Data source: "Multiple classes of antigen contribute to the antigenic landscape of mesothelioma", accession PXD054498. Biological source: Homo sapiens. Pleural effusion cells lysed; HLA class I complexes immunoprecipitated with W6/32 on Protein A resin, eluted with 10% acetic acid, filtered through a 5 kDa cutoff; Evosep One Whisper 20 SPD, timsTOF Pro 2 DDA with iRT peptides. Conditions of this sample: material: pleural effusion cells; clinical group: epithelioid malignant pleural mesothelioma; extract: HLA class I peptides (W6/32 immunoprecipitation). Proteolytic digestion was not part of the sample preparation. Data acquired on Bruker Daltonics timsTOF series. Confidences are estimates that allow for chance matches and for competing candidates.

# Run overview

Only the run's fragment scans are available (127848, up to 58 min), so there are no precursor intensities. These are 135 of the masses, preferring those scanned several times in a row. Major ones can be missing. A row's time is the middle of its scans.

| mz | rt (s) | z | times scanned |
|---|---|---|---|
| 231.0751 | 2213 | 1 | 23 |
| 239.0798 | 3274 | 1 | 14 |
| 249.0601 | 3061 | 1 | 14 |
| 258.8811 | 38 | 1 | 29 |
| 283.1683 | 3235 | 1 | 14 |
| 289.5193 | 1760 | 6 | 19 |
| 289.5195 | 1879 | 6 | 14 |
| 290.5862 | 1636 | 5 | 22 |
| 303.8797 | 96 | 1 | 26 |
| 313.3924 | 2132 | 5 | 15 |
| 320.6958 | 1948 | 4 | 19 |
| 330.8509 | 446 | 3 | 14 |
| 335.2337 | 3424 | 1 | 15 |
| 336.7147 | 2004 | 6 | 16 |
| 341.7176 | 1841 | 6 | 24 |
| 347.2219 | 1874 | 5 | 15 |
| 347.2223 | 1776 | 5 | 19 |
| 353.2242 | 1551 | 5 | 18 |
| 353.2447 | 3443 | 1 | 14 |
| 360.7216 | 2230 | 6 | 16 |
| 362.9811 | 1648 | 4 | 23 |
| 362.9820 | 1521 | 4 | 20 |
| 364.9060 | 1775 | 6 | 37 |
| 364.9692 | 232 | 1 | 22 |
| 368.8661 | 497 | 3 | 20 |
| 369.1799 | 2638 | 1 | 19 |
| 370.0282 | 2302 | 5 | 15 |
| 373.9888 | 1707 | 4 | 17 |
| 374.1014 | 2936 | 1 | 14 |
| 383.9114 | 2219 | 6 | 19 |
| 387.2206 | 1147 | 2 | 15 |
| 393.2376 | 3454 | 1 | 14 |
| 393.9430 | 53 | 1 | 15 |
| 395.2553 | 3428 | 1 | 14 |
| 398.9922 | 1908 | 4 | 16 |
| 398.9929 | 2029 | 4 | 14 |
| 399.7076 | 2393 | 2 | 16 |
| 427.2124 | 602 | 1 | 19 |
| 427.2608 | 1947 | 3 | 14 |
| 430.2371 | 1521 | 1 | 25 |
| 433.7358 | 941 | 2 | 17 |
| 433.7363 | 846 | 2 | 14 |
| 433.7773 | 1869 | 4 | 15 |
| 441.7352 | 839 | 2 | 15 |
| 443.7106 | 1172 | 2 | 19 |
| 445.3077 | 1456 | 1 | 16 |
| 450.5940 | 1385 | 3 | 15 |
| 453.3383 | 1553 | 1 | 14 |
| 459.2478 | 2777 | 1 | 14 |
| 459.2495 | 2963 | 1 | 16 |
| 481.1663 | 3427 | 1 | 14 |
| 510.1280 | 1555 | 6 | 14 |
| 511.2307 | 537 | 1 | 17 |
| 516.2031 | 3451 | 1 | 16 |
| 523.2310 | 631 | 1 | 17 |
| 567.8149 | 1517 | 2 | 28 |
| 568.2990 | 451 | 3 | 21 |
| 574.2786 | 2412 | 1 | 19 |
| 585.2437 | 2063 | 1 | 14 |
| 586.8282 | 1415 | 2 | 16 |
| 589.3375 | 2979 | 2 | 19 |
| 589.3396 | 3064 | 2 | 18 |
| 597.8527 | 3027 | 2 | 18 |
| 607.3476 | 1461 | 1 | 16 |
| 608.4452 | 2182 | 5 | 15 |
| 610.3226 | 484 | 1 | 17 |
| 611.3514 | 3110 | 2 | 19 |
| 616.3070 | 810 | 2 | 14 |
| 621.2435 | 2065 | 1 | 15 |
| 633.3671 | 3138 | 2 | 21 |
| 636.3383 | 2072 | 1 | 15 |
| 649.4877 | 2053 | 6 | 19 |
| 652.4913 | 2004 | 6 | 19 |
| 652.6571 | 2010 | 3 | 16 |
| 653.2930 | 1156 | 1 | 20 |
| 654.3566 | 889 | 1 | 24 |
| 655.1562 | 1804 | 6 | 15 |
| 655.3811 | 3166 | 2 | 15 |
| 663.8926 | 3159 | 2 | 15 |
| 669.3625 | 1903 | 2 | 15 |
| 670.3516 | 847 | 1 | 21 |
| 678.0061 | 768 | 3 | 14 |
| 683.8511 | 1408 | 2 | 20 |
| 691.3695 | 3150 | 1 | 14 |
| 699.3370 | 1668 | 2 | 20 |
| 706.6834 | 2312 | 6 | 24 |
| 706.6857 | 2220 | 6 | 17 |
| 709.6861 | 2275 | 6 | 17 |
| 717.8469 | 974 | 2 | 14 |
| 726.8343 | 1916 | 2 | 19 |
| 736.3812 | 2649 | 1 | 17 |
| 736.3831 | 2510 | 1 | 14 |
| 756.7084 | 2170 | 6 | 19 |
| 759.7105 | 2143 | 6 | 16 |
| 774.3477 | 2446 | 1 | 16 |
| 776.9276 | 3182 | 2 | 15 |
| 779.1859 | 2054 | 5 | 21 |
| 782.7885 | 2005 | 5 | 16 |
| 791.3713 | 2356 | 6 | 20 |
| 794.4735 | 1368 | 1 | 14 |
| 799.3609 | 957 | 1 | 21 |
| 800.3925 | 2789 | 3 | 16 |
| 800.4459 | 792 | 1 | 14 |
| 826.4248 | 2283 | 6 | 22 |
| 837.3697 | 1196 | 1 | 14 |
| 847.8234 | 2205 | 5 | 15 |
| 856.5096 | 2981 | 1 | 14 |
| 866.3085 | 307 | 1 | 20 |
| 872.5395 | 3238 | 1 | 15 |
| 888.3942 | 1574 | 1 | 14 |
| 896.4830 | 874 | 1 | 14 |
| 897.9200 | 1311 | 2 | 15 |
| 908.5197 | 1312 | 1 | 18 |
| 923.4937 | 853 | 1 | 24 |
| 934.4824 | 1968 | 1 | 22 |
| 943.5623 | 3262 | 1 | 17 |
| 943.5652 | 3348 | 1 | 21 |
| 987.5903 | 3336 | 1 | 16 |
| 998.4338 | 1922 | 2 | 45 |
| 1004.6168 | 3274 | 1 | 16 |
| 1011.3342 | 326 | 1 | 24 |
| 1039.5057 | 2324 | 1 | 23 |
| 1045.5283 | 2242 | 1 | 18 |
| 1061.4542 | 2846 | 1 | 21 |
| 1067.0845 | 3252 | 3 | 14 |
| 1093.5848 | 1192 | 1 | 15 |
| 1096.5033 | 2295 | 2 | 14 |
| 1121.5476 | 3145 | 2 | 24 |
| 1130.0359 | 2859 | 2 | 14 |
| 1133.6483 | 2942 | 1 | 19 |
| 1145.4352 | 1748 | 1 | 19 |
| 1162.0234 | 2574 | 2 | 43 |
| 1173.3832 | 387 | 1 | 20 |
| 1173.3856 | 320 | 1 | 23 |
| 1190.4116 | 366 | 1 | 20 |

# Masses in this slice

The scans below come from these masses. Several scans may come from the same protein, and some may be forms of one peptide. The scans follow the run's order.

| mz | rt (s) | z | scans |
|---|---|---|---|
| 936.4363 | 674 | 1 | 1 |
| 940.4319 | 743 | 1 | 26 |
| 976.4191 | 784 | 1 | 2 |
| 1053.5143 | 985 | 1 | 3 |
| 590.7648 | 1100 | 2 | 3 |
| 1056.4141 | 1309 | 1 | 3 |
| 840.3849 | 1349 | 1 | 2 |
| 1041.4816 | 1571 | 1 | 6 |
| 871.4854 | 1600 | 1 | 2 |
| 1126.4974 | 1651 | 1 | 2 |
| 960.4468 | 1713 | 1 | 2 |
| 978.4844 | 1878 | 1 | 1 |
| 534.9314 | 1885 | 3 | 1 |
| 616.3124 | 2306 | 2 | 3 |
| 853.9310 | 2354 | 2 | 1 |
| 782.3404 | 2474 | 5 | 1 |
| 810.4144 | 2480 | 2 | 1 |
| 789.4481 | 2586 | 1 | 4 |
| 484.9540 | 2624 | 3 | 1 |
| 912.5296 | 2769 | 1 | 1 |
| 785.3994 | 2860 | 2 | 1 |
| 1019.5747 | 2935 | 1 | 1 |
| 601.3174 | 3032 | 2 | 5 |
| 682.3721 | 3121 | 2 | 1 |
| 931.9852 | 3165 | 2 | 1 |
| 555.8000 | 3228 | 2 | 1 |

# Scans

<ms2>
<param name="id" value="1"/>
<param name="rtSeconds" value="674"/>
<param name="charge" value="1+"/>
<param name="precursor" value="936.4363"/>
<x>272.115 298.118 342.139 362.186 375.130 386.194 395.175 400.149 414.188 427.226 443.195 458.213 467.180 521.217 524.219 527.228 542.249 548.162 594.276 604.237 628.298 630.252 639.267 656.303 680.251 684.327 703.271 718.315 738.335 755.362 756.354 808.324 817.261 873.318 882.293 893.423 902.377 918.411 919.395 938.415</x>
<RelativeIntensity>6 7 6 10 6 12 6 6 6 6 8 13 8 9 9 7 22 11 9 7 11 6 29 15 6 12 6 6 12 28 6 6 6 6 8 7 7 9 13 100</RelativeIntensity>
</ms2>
Labelled peaks:
395.175: y3
594.276: y5
272.115: b3
414.188: b5
542.249: b6
656.303: b7
755.362: b8
524.219: b6-H2O
639.267: b7-NH3
738.335: b8-NH3
386.194: a5
628.298: a7
918.411: p-H2O
919.395: p-NH3
756.354: b8 isotope
Suggested sequence: AEAAAQNVY
Probability correct: 99%
Source protein: DNA topoisomerase 2-binding protein 1 (TOPBP1, Q92547)

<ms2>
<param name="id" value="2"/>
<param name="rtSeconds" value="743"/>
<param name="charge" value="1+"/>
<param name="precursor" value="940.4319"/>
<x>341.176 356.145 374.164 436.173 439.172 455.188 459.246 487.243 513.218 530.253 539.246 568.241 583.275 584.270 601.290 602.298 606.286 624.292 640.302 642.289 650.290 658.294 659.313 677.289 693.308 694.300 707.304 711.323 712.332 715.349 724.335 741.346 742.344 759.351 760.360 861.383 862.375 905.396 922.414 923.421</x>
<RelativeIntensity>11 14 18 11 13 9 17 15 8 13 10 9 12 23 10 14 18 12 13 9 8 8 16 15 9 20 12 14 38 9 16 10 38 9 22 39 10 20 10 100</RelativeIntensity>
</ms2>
Labelled peaks:
624.292: y6
711.323: y7
374.164: b4
487.243: b5
601.290: b6
658.294: b7
759.351: b8
436.173: y4-H2O
606.286: y6-H2O
693.308: y7-H2O
694.300: y7-NH3
356.145: b4-H2O
583.275: b6-H2O
584.270: b6-NH3
640.302: b7-H2O
741.346: b8-H2O
742.344: b8-NH3
459.246: a5
922.414: p-H2O
923.421: p-NH3
Suggested sequence: TQSGINGTY
Probability correct: 99%
Source protein: Grancalcin (GCA, P28676)

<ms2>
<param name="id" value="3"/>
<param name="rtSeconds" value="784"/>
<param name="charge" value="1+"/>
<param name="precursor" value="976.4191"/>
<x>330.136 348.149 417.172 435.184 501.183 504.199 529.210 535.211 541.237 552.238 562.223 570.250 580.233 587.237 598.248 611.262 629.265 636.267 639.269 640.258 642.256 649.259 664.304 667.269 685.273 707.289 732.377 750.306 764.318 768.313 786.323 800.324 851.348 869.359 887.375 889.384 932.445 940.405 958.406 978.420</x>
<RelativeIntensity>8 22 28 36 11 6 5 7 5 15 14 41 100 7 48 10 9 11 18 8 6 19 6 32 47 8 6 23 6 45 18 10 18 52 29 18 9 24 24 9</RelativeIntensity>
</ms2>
Labelled peaks:
629.265: y6
889.384: y8
348.149: b3
435.184: b4
598.248: b5
685.273: b6
786.323: b7
887.375: b8
611.262: y6-H2O
417.172: b4-H2O
580.233: b5-H2O
667.269: b6-H2O
768.313: b7-H2O
869.359: b8-H2O
570.250: a5
958.406: p-H2O
Suggested sequence: SPYSYSTTA
Probability correct: 99%
Source protein: Transthyretin (TTR, P02766)

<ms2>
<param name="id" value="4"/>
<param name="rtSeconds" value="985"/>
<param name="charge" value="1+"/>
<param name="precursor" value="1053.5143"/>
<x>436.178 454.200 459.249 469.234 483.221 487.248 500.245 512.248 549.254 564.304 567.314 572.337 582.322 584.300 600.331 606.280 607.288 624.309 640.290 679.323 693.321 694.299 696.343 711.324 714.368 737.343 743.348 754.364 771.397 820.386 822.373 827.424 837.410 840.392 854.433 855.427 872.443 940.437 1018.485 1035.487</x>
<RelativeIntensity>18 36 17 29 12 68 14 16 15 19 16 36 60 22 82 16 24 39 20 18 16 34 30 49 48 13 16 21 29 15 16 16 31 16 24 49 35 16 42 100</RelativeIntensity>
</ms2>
Against scan 2, the neutral mass is about 113.08 Da heavier. Shared peaks include that scan's y7. Shifted by that mass: that scan's b4 to 487.248 (b5 here), b5 to 600.331 (b6 here), b6 to 714.368 (b7 here), b8 to 872.443 (b9 here).
Labelled peaks:
454.200: y4
624.309: y6
711.324: y7
940.437: y9
487.248: b5
600.331: b6
714.368: b7
771.397: b8
872.443: b9
436.178: y4-H2O
549.254: y5-H2O
606.280: y6-H2O
607.288: y6-NH3
693.321: y7-H2O
694.299: y7-NH3
822.373: y8-NH3
469.234: b5-H2O
582.322: b6-H2O
696.343: b7-H2O
754.364: b8-NH3
854.433: b9-H2O
855.427: b9-NH3
459.249: a5
572.337: a6
1035.487: p-H2O
Suggested sequence: LTQSGINGTY
Probability correct: 99%
Source protein: Grancalcin (GCA, P28676)

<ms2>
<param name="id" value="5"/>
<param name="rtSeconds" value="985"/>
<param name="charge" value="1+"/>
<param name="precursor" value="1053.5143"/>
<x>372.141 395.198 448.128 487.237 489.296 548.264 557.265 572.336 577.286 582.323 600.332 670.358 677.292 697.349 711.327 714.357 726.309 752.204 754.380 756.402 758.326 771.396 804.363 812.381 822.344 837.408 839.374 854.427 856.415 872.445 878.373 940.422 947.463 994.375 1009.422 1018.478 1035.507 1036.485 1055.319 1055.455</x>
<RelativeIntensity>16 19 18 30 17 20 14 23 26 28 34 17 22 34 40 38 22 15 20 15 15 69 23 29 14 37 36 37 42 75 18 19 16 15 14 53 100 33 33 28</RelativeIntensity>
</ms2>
The same precursor as scan 4 and at about the same time. Recurring here: scan 4's b5, b6, b7, b8, b9, y7 and y9.
Labelled peaks:
711.327: y7
839.374: y8
940.422: y9
487.237: b5
600.332: b6
714.357: b7
771.396: b8
872.445: b9
822.344: y8-NH3
582.323: b6-H2O
697.349: b7-NH3
754.380: b8-NH3
854.427: b9-H2O
572.336: a6
1035.507: p-H2O
1036.485: p-NH3
Suggested sequence: LTQSGINGTY
Probability correct: 99%
Source protein: Grancalcin (GCA, P28676)

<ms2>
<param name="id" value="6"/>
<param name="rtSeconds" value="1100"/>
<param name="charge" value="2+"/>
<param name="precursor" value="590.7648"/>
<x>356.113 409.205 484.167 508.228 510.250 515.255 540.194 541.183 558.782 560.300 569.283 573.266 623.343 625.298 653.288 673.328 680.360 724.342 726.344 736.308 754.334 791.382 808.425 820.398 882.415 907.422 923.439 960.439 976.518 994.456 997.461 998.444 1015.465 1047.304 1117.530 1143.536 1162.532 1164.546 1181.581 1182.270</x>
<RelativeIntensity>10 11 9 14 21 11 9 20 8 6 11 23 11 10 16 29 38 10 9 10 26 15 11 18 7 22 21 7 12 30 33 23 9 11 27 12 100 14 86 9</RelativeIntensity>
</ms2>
Labelled peaks:
409.205: y3
510.250: y4
623.343: y5
680.360: y6
808.425: y7
923.439: y8
1015.465: b9
508.228: b9++
791.382: y7-NH3
356.113: b3-NH3
484.167: b4-NH3
540.194: b5-H2O
541.183: b5-NH3
653.288: b6-H2O
754.334: b7-H2O
882.415: b8-H2O
997.461: b9-H2O
998.444: b9-NH3
Suggested sequence: QEDQGLTKDF
Probability correct: 90%
Source protein: Polypyrimidine tract-binding protein 3 (PTBP3, O95758)
Likely also present: GESSFTYRAY/2 at m/z 590.76, with y5 673.328, y6 820.398, y7 907.422, y8 994.456

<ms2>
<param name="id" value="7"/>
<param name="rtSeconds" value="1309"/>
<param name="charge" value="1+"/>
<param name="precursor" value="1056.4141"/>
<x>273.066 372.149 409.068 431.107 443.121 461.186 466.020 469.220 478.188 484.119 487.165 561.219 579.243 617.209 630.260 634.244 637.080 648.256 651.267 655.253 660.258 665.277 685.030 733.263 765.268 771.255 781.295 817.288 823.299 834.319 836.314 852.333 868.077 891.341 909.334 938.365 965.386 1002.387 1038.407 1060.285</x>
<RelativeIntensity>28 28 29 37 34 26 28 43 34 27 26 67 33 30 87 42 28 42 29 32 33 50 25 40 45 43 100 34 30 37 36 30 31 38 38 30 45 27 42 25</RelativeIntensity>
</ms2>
Labelled peaks:
909.334: y8
478.188: b4
579.243: b5
781.295: b7
852.333: b8
891.341: y8-H2O
561.219: b5-H2O
648.256: b6-H2O
834.319: b8-H2O
1038.407: p-H2O
Suggested sequence: FESNTSDAW
Probability correct: 99%
Source protein: TBC1 domain family member 22A (TBC1D22A, Q8WUA7)

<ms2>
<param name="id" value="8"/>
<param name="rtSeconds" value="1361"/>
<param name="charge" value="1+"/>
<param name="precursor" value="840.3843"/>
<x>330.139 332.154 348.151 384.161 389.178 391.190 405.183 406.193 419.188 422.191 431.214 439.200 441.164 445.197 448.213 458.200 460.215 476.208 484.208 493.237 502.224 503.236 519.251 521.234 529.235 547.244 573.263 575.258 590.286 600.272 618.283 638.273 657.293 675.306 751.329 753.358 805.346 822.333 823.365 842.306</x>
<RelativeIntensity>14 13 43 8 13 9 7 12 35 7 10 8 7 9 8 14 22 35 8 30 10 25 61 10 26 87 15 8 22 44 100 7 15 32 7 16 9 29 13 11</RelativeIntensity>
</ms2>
Labelled peaks:
493.237: y6
753.358: y8
348.151: b3
419.188: b4
476.208: b5
547.244: b6
618.283: b7
675.306: b8
458.200: b5-H2O
529.235: b6-H2O
600.272: b7-H2O
657.293: b8-H2O
391.190: a4
448.213: a5
519.251: a6
590.286: a7
823.365: p-NH3
332.154: internal PYA
389.178: internal PYAG
460.215: internal PYAGA
Suggested sequence: SPYAGAAGF
Probability correct: 99%
Source protein: Polypyrimidine tract-binding protein 3 (PTBP3, O95758)

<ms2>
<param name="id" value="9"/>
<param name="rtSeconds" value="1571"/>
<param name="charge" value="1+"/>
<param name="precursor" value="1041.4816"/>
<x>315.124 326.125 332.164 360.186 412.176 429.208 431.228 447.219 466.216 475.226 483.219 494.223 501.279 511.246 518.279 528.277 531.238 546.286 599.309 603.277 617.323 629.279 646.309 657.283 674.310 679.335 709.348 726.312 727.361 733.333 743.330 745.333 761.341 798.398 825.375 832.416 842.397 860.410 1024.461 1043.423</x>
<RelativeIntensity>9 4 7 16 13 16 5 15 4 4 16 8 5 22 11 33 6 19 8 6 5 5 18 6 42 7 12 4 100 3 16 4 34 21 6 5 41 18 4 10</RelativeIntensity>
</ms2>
Labelled peaks:
531.238: y4
727.361: y6
798.398: y7
315.124: b3
412.176: b4
511.246: b5
674.310: b6
761.341: b7
860.410: b8
709.348: y6-H2O
494.223: b5-NH3
657.283: b6-NH3
743.330: b7-H2O
842.397: b8-H2O
646.309: a6
832.416: a8
1024.461: p-NH3
360.186: internal PVY
431.228: internal APVY
447.219: internal PVYS
546.286: internal PVYSV
Suggested sequence: NEAPVYSVY
Probability correct: 99%
Source protein: Signal transducing adapter molecule 2 (STAM2, O75886)

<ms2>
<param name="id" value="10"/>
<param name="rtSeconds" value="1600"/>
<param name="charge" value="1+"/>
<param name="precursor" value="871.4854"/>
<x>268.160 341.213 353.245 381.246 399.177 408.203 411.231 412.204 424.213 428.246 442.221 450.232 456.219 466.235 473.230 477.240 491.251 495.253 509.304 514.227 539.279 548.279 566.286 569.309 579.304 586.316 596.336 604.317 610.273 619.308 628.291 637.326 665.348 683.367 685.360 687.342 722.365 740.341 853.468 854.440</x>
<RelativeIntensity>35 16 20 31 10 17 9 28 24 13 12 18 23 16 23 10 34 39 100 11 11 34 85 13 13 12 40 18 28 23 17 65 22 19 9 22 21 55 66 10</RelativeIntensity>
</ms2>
Labelled peaks:
268.160: b3
381.246: b4
509.304: b5
596.336: b6
683.367: b7
473.230: y5-H2O
586.316: y6-H2O
579.304: b6-NH3
853.468: p-H2O
341.213: internal VLQ
428.246: internal VLQS
Suggested sequence: PAVLQSSGL
Probability correct: 99%
Source protein: Immunoglobulin gamma-1 heavy chain (P0DOX5) (or a close relative)

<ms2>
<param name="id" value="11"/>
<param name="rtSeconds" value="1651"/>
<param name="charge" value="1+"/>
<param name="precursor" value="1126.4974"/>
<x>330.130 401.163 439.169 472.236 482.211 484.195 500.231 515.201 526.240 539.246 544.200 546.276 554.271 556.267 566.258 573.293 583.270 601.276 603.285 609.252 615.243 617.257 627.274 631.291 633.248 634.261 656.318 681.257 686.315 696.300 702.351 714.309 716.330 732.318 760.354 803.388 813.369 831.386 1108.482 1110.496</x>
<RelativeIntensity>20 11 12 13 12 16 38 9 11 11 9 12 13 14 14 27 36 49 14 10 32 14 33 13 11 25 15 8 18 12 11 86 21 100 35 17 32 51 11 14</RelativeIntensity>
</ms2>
Labelled peaks:
627.274: y5
330.130: b3
401.163: b4
500.231: b5
601.276: b6
732.318: b7
831.386: b8
583.270: b6-H2O
714.309: b7-H2O
813.369: b8-H2O
472.236: a5
803.388: a8
1108.482: p-H2O
Suggested sequence: EEAAVTMVNY
Probability correct: 99%
Source protein: Polypyrimidine tract-binding protein 3 (PTBP3, O95758)

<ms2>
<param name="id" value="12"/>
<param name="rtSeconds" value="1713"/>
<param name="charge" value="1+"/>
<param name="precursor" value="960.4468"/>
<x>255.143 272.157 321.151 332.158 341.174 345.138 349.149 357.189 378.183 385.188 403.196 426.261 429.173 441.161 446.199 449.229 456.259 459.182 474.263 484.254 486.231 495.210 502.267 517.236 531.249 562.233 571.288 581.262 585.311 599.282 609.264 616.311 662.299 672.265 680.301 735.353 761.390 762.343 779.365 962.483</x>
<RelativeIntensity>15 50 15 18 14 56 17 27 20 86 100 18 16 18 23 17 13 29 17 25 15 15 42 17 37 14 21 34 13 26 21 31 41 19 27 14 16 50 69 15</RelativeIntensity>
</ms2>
Labelled peaks:
345.138: y2
459.182: y3
272.157: b3
403.196: b4
502.267: b5
616.311: b6
779.365: b7
672.265: y5-NH3
385.188: b4-H2O
484.254: b5-H2O
599.282: b6-NH3
762.343: b7-NH3
474.263: a5
332.158: internal VTM
446.199: internal TMVN
Suggested sequence: AVTMVNYY
Probability correct: 99%
Source protein: Polypyrimidine tract-binding protein 3 (PTBP3, O95758)

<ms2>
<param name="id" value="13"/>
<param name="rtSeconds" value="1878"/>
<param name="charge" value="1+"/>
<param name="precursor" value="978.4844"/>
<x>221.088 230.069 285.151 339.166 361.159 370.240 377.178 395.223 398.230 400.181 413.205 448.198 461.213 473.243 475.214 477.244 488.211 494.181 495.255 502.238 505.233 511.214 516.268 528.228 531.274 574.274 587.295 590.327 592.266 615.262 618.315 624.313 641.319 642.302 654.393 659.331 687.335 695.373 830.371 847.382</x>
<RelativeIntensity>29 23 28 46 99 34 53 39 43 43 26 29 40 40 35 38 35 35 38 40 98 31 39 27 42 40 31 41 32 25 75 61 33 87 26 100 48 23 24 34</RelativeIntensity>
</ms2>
Labelled peaks:
361.159: y3
531.274: y5
659.331: y6
221.088: b2
505.233: b5
618.315: b6
847.382: b8
641.319: y6-H2O
642.302: y6-NH3
488.211: b5-NH3
830.371: b8-NH3
477.244: a5
590.327: a6
285.151: internal VQG
398.230: internal VQGI
400.181: internal GIND
413.205: internal QGIN
Suggested sequence: GYVQGINDL
Probability correct: 99%
Source protein: TBC1 domain family member 22A (TBC1D22A, Q8WUA7) (or a close relative)

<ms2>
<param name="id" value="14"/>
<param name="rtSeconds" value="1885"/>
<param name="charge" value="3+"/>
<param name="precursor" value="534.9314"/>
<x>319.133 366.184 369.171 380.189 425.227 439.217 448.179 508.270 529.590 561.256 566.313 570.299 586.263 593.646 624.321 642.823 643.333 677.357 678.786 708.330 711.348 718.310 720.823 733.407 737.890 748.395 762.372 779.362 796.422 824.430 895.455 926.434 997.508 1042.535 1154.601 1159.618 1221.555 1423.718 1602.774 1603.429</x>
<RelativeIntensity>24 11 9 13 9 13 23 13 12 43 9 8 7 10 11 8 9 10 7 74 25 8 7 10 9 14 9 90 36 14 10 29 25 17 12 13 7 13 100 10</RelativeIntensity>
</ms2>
Labelled peaks:
319.133: y2
448.179: y3
561.256: y4
708.330: y5
779.362: y6
926.434: y7
677.357: b5
824.430: b6
895.455: b7
1042.535: b8
642.823: b10++
711.348: b11++
439.217: b7-H2O++
796.422: a6
1602.774: p
380.189: internal IEH
643.333: b10++ isotope
Suggested sequence: KQKEYFAFIEHY
Probability correct: 99%
Source protein: TBC1 domain family member 22A (TBC1D22A, Q8WUA7)

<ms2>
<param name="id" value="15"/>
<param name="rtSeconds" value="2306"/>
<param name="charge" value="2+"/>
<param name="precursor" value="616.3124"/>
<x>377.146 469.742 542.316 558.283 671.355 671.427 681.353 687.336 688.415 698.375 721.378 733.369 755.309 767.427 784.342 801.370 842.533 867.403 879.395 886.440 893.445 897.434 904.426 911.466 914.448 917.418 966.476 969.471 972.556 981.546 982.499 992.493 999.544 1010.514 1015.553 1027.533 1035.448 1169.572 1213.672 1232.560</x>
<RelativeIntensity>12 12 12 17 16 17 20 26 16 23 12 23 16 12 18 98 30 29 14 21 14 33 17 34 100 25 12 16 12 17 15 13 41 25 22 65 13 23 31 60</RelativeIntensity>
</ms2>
Labelled peaks:
1015.553: y8
558.283: b5
687.336: b6
801.370: b7
914.448: b8
1027.533: b9
784.342: b7-NH3
897.434: b8-NH3
1010.514: b9-NH3
999.544: a9
Suggested sequence: SENKVENLLW
Probability correct: 95%
Source protein: Replication factor C subunit 1 (RFC1, P35251)

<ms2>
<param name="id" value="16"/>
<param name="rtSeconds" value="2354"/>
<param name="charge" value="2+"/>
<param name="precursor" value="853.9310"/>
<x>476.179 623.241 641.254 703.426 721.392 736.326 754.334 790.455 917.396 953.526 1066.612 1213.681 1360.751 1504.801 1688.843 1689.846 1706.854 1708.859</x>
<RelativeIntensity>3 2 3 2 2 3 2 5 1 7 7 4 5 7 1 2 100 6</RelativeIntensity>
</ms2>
Labelled peaks:
703.426: y6
790.455: y7
953.526: y8
1066.612: y9
1213.681: y10
1360.751: y11
1504.801: y13
641.254: b6
754.334: b7
917.396: b8
476.179: b5-H2O
623.241: b6-H2O
736.326: b7-H2O
1706.854: p
Suggested sequence: SDGSFFLYSKLTVDK
Probability correct: 99%
Source protein: Immunoglobulin gamma-1 heavy chain (P0DOX5) (or a close relative)

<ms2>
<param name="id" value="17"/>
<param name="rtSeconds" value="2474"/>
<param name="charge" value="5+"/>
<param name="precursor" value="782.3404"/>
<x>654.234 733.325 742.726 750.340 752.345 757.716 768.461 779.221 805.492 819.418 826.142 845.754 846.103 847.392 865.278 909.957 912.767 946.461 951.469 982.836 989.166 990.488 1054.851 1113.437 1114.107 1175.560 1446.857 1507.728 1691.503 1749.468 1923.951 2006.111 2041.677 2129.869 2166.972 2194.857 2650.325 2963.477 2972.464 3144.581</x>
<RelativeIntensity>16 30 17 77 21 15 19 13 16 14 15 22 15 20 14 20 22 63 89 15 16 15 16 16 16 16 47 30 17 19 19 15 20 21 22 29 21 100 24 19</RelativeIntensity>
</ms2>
Labelled peaks: none
Suggested sequence: no peptide assigned

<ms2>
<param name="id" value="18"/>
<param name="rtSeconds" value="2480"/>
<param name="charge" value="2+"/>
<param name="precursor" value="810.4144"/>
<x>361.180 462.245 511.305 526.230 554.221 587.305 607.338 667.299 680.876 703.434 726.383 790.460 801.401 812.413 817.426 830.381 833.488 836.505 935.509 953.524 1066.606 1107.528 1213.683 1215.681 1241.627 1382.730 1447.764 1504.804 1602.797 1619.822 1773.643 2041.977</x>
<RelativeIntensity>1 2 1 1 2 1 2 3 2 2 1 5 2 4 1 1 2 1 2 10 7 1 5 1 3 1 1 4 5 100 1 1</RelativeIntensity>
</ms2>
Against scan 16, the neutral mass is about 87.03 Da lighter. Shared peaks include scan 16's y6, y7, y8, y9, y10 and y13. Moved by the same mass: scan 16's b6 to 554.221 (b5 here), b7 to 667.299 (b6 here), b8 to 830.381 (b7 here).
Labelled peaks:
462.245: y4
703.434: y6
790.460: y7
953.524: y8
1066.606: y9
1213.683: y10
607.338: y10++
680.876: y11++
1447.764: y12
1504.804: y13
554.221: b5
667.299: b6
830.381: b7
935.509: y8-H2O
1241.627: b11-H2O
526.230: a5
801.401: p-H2O++
1619.822: p
Suggested sequence: DGSFFLYSKLTVDK
Probability correct: 99%
Source protein: Immunoglobulin gamma-1 heavy chain (P0DOX5) (or a close relative)

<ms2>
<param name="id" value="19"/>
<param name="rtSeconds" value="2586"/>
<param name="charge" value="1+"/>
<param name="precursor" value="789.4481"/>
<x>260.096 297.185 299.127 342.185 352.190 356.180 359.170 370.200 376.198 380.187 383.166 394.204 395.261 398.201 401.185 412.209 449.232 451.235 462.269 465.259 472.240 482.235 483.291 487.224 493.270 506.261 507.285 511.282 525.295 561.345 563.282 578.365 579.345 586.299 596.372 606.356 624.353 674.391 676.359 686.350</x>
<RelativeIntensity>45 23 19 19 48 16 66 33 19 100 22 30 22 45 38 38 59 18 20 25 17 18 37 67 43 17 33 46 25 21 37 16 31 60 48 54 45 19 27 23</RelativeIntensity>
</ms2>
Labelled peaks:
352.190: y3
449.232: y4
506.261: y5
563.282: y6
676.359: y7
525.295: b6
624.353: b7
507.285: b6-H2O
606.356: b7-H2O
596.372: a7
299.127: internal GGPS
Suggested sequence: LLGGPSVF
Probability correct: 80%
Other contenders: LGGPSVFL (20%)
Another sequence also explains some of the peaks.
Source protein: Immunoglobulin gamma-1 heavy chain (P0DOX5) (or a close relative), if the peptide is right

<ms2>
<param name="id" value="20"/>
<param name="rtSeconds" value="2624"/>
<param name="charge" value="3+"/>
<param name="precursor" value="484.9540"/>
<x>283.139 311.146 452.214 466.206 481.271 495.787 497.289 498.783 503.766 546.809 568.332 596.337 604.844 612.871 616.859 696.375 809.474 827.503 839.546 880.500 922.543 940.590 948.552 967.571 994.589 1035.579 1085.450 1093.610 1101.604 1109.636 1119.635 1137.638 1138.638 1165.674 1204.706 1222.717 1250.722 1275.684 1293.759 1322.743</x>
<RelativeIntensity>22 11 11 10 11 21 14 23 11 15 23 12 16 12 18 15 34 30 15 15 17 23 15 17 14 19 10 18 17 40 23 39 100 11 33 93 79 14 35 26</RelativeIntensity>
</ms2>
Labelled peaks: none
Suggested sequence: no peptide assigned

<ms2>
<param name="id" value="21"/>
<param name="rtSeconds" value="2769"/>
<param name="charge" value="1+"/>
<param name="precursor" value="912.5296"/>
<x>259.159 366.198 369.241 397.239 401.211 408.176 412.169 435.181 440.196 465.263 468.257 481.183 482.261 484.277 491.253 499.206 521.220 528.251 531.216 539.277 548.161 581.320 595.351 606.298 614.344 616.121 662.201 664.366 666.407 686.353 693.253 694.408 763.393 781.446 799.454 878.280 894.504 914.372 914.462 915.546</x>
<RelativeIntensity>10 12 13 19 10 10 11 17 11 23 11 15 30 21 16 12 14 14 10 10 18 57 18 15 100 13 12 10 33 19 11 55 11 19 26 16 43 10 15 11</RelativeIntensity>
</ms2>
Labelled peaks:
799.454: y8
482.261: b5
595.351: b6
694.408: b7
781.446: b8
397.239: internal PSLV
484.277: internal PSLVS
Suggested sequence: IPSPSLVSL
Probability correct: 99%
Source protein: Protein ECT2 (ECT2, Q9H8V3)

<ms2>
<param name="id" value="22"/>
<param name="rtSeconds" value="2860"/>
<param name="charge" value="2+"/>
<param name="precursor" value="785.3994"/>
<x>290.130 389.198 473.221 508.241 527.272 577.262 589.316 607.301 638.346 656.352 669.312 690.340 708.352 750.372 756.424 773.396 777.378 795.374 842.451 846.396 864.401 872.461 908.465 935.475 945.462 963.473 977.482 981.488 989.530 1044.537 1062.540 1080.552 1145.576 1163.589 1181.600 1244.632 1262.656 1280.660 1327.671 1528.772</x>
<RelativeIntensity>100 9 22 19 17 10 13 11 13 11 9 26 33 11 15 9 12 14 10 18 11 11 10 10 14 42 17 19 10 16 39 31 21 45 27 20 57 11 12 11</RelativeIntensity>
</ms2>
Labelled peaks:
290.130: y3
389.198: y4
589.316: y6
1062.540: y11
508.241: b5
708.352: b7
795.374: b8
981.488: b10
1080.552: b11
1181.600: b12
1280.660: b13
1044.537: y11-H2O
577.262: b6-H2O
690.340: b7-H2O
777.378: b8-H2O
864.401: b9-H2O
963.473: b10-H2O
1163.589: b12-H2O
1262.656: b13-H2O
Suggested sequence: SSGLYSLSSVVTVPSS
Probability correct: 90%
Source protein: Immunoglobulin gamma-1 heavy chain (P0DOX5) (or a close relative)

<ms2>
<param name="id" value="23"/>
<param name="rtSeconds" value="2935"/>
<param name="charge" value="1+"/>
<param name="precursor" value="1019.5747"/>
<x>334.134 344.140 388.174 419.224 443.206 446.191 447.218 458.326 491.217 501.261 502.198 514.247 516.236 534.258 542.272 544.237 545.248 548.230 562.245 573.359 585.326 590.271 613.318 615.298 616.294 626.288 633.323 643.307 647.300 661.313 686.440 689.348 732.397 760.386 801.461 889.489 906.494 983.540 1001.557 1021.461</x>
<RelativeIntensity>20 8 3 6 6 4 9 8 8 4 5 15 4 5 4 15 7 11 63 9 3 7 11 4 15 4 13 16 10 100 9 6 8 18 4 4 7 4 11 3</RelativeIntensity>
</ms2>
Labelled peaks:
458.326: y4
573.359: y5
686.440: y6
801.461: y7
334.134: b3
447.218: b4
562.245: b5
661.313: b6
760.386: b7
544.237: b5-H2O
643.307: b6-H2O
419.224: a4
534.258: a5
633.323: a6
1001.557: p-H2O
344.140: internal DLD
443.206: internal DLDV
545.248: b5-H2O isotope
Suggested sequence: AFDLDVVKL
Probability correct: 99%
Source protein: Splicing factor 3A subunit 1 (SF3A1, Q15459)

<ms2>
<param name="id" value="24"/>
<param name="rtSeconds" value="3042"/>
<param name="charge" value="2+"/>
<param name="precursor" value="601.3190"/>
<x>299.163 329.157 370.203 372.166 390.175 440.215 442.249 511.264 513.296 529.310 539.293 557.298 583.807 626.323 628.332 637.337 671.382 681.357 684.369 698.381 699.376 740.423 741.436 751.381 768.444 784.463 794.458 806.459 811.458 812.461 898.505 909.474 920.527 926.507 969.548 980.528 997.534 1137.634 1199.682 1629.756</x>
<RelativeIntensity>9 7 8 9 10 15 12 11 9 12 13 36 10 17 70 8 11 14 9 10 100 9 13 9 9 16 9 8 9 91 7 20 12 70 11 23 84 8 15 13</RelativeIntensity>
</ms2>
Labelled peaks:
390.175: y3
557.298: b4
628.332: b5
699.376: b6
812.461: b7
926.507: b8
997.534: b9
372.166: y3-H2O
539.293: b4-H2O
681.357: b6-H2O
794.458: b7-H2O
909.474: b8-NH3
980.528: b9-NH3
529.310: a4
671.382: a6
784.463: a7
898.505: a8
969.548: a9
329.157: internal WAA
370.203: internal AALN
Suggested sequence: KELWAALNAW
Probability correct: 99%
Source protein: Grancalcin (GCA, P28676)

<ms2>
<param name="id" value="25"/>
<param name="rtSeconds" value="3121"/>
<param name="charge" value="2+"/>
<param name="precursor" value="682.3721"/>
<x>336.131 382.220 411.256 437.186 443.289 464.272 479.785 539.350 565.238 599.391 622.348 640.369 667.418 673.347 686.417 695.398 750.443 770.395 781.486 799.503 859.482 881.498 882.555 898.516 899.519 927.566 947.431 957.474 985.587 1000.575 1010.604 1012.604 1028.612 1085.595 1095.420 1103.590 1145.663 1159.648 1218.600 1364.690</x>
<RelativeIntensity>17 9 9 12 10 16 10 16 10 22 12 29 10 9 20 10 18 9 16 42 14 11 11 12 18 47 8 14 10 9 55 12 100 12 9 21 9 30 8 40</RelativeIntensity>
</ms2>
Labelled peaks:
336.131: y2
437.186: y3
565.238: y4
1103.590: y9
599.391: b5
686.417: b6
799.503: b7
927.566: b8
464.272: b8++
1028.612: b9
1159.648: b10
957.474: y8-H2O
1085.595: y9-H2O
781.486: b7-H2O
1010.604: b9-H2O
673.347: p-H2O++
411.256: internal PISI
640.369: internal PISIQT
Suggested sequence: IFKPISIQTMW
Probability correct: 99%
Source protein: Protein phosphatase Slingshot homolog 3 (SSH3, Q8TE77)

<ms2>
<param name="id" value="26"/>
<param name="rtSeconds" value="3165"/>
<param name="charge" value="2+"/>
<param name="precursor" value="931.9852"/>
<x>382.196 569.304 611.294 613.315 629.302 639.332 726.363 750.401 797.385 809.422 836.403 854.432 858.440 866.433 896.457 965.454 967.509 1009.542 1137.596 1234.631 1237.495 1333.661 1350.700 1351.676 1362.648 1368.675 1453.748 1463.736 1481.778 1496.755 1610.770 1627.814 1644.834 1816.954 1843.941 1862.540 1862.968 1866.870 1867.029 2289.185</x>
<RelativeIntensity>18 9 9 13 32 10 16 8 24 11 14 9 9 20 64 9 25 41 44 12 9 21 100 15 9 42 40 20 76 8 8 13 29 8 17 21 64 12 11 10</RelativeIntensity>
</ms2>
Labelled peaks:
382.196: y3
639.332: y6
854.432: y8
967.509: y9
629.302: b6
726.363: b7
797.385: b8
896.457: b9
1009.542: b10
1137.596: b11
569.304: b11++
1368.675: b14
1481.778: b15
1644.834: b16
866.433: b17++
836.403: y8-H2O
611.294: b6-H2O
1350.700: b14-H2O
1351.676: b14-NH3
1463.736: b15-H2O
1627.814: b16-NH3
1862.968: p
Suggested sequence: SGVHTFPAVLQSSGLYSL
Probability correct: 99%
Source protein: Immunoglobulin gamma-1 heavy chain (P0DOX5) (or a close relative)

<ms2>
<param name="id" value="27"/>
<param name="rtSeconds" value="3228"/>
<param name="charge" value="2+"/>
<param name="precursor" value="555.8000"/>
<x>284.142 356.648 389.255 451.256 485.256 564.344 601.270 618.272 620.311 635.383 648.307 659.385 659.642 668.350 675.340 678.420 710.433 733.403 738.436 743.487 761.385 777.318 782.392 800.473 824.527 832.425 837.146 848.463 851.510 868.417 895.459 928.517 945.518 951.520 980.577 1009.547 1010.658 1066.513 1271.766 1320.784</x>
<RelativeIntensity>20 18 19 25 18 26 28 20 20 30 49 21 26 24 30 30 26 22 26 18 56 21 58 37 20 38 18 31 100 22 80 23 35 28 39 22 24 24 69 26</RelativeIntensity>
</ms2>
Labelled peaks:
800.473: y7
648.307: b5
761.385: b6
945.518: b8
620.311: a5
733.403: a6
Suggested sequence: YFISHILAF
Probability correct: 85%
Other contenders: other (15%)
Source protein: Ribonucleoside-diphosphate reductase subunit M2 B (RRM2B, Q7LG56)

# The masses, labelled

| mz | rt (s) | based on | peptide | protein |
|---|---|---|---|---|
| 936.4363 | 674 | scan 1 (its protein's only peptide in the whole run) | AEAAAQNVY | TOPBP1 (rests on one peptide) |
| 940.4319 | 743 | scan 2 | TQSGINGTY | GCA |
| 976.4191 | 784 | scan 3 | SPYSYSTTA | TTR |
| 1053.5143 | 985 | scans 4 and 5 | LTQSGINGTY | GCA |
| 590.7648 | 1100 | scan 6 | QEDQGLTKDF | PTBP3 |
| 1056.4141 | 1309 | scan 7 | FESNTSDAW | TBC1D22A |
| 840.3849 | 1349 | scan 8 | SPYAGAAGF | PTBP3 |
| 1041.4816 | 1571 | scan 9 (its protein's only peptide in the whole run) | NEAPVYSVY | STAM2 (rests on one peptide) |
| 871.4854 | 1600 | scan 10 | PAVLQSSGL | Immunoglobulin gamma-1 heavy chain (P0DOX5) (or a close relative) |
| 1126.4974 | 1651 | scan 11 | EEAAVTMVNY | PTBP3 |
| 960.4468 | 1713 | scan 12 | AVTMVNYY | PTBP3 |
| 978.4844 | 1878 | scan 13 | GYVQGINDL | TBC1D22A (or a close relative) |
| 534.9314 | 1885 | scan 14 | KQKEYFAFIEHY | TBC1D22A |
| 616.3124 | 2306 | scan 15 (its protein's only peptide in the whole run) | SENKVENLLW | RFC1 (rests on one peptide) |
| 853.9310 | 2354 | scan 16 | SDGSFFLYSKLTVDK | Immunoglobulin gamma-1 heavy chain (P0DOX5) (or a close relative) |
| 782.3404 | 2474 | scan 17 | not assigned | - |
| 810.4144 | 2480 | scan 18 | DGSFFLYSKLTVDK | Immunoglobulin gamma-1 heavy chain (P0DOX5) (or a close relative) |
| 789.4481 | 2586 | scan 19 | LLGGPSVF (uncertain) | Immunoglobulin gamma-1 heavy chain (P0DOX5) (or a close relative), if the peptide is right |
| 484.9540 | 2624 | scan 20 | not assigned | - |
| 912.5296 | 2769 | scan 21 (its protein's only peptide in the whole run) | IPSPSLVSL | ECT2 (rests on one peptide) |
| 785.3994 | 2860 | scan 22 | SSGLYSLSSVVTVPSS | Immunoglobulin gamma-1 heavy chain (P0DOX5) (or a close relative) |
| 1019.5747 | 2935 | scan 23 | AFDLDVVKL | SF3A1 |
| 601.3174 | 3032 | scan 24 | KELWAALNAW | GCA |
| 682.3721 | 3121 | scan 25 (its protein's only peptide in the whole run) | IFKPISIQTMW | SSH3 (rests on one peptide) |
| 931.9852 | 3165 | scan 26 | SGVHTFPAVLQSSGLYSL | Immunoglobulin gamma-1 heavy chain (P0DOX5) (or a close relative) |
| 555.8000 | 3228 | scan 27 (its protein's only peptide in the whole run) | YFISHILAF | RRM2B (rests on one peptide) |

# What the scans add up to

- Scans 2, 4, 5 and 24: 3 peptides of Grancalcin (GCA, P28676). These scans cover residues 77-86 and 115-124 of its 217 residues.
- Scans 6, 8, 11 and 12: 4 peptides of Polypyrimidine tract-binding protein 3 (PTBP3, O95758). These scans cover residues 104-114, 303-311 and 442-451 of its 552 residues.
- Scans 7, 13 and 14: 3 peptides of TBC1 domain family member 22A (TBC1D22A, Q8WUA7). These scans cover residues 64-72, 253-264 and 317-325 of its 517 residues. 1 of the peptides could also come from a close relative.
- Scans 10, 16, 18, 22 and 26: 5 peptides of Immunoglobulin gamma-1 heavy chain (P0DOX5). These scans cover residues 167-193 and 402-416 of its 449 residues. Each could also come from a close relative. Scan 19 may belong here too.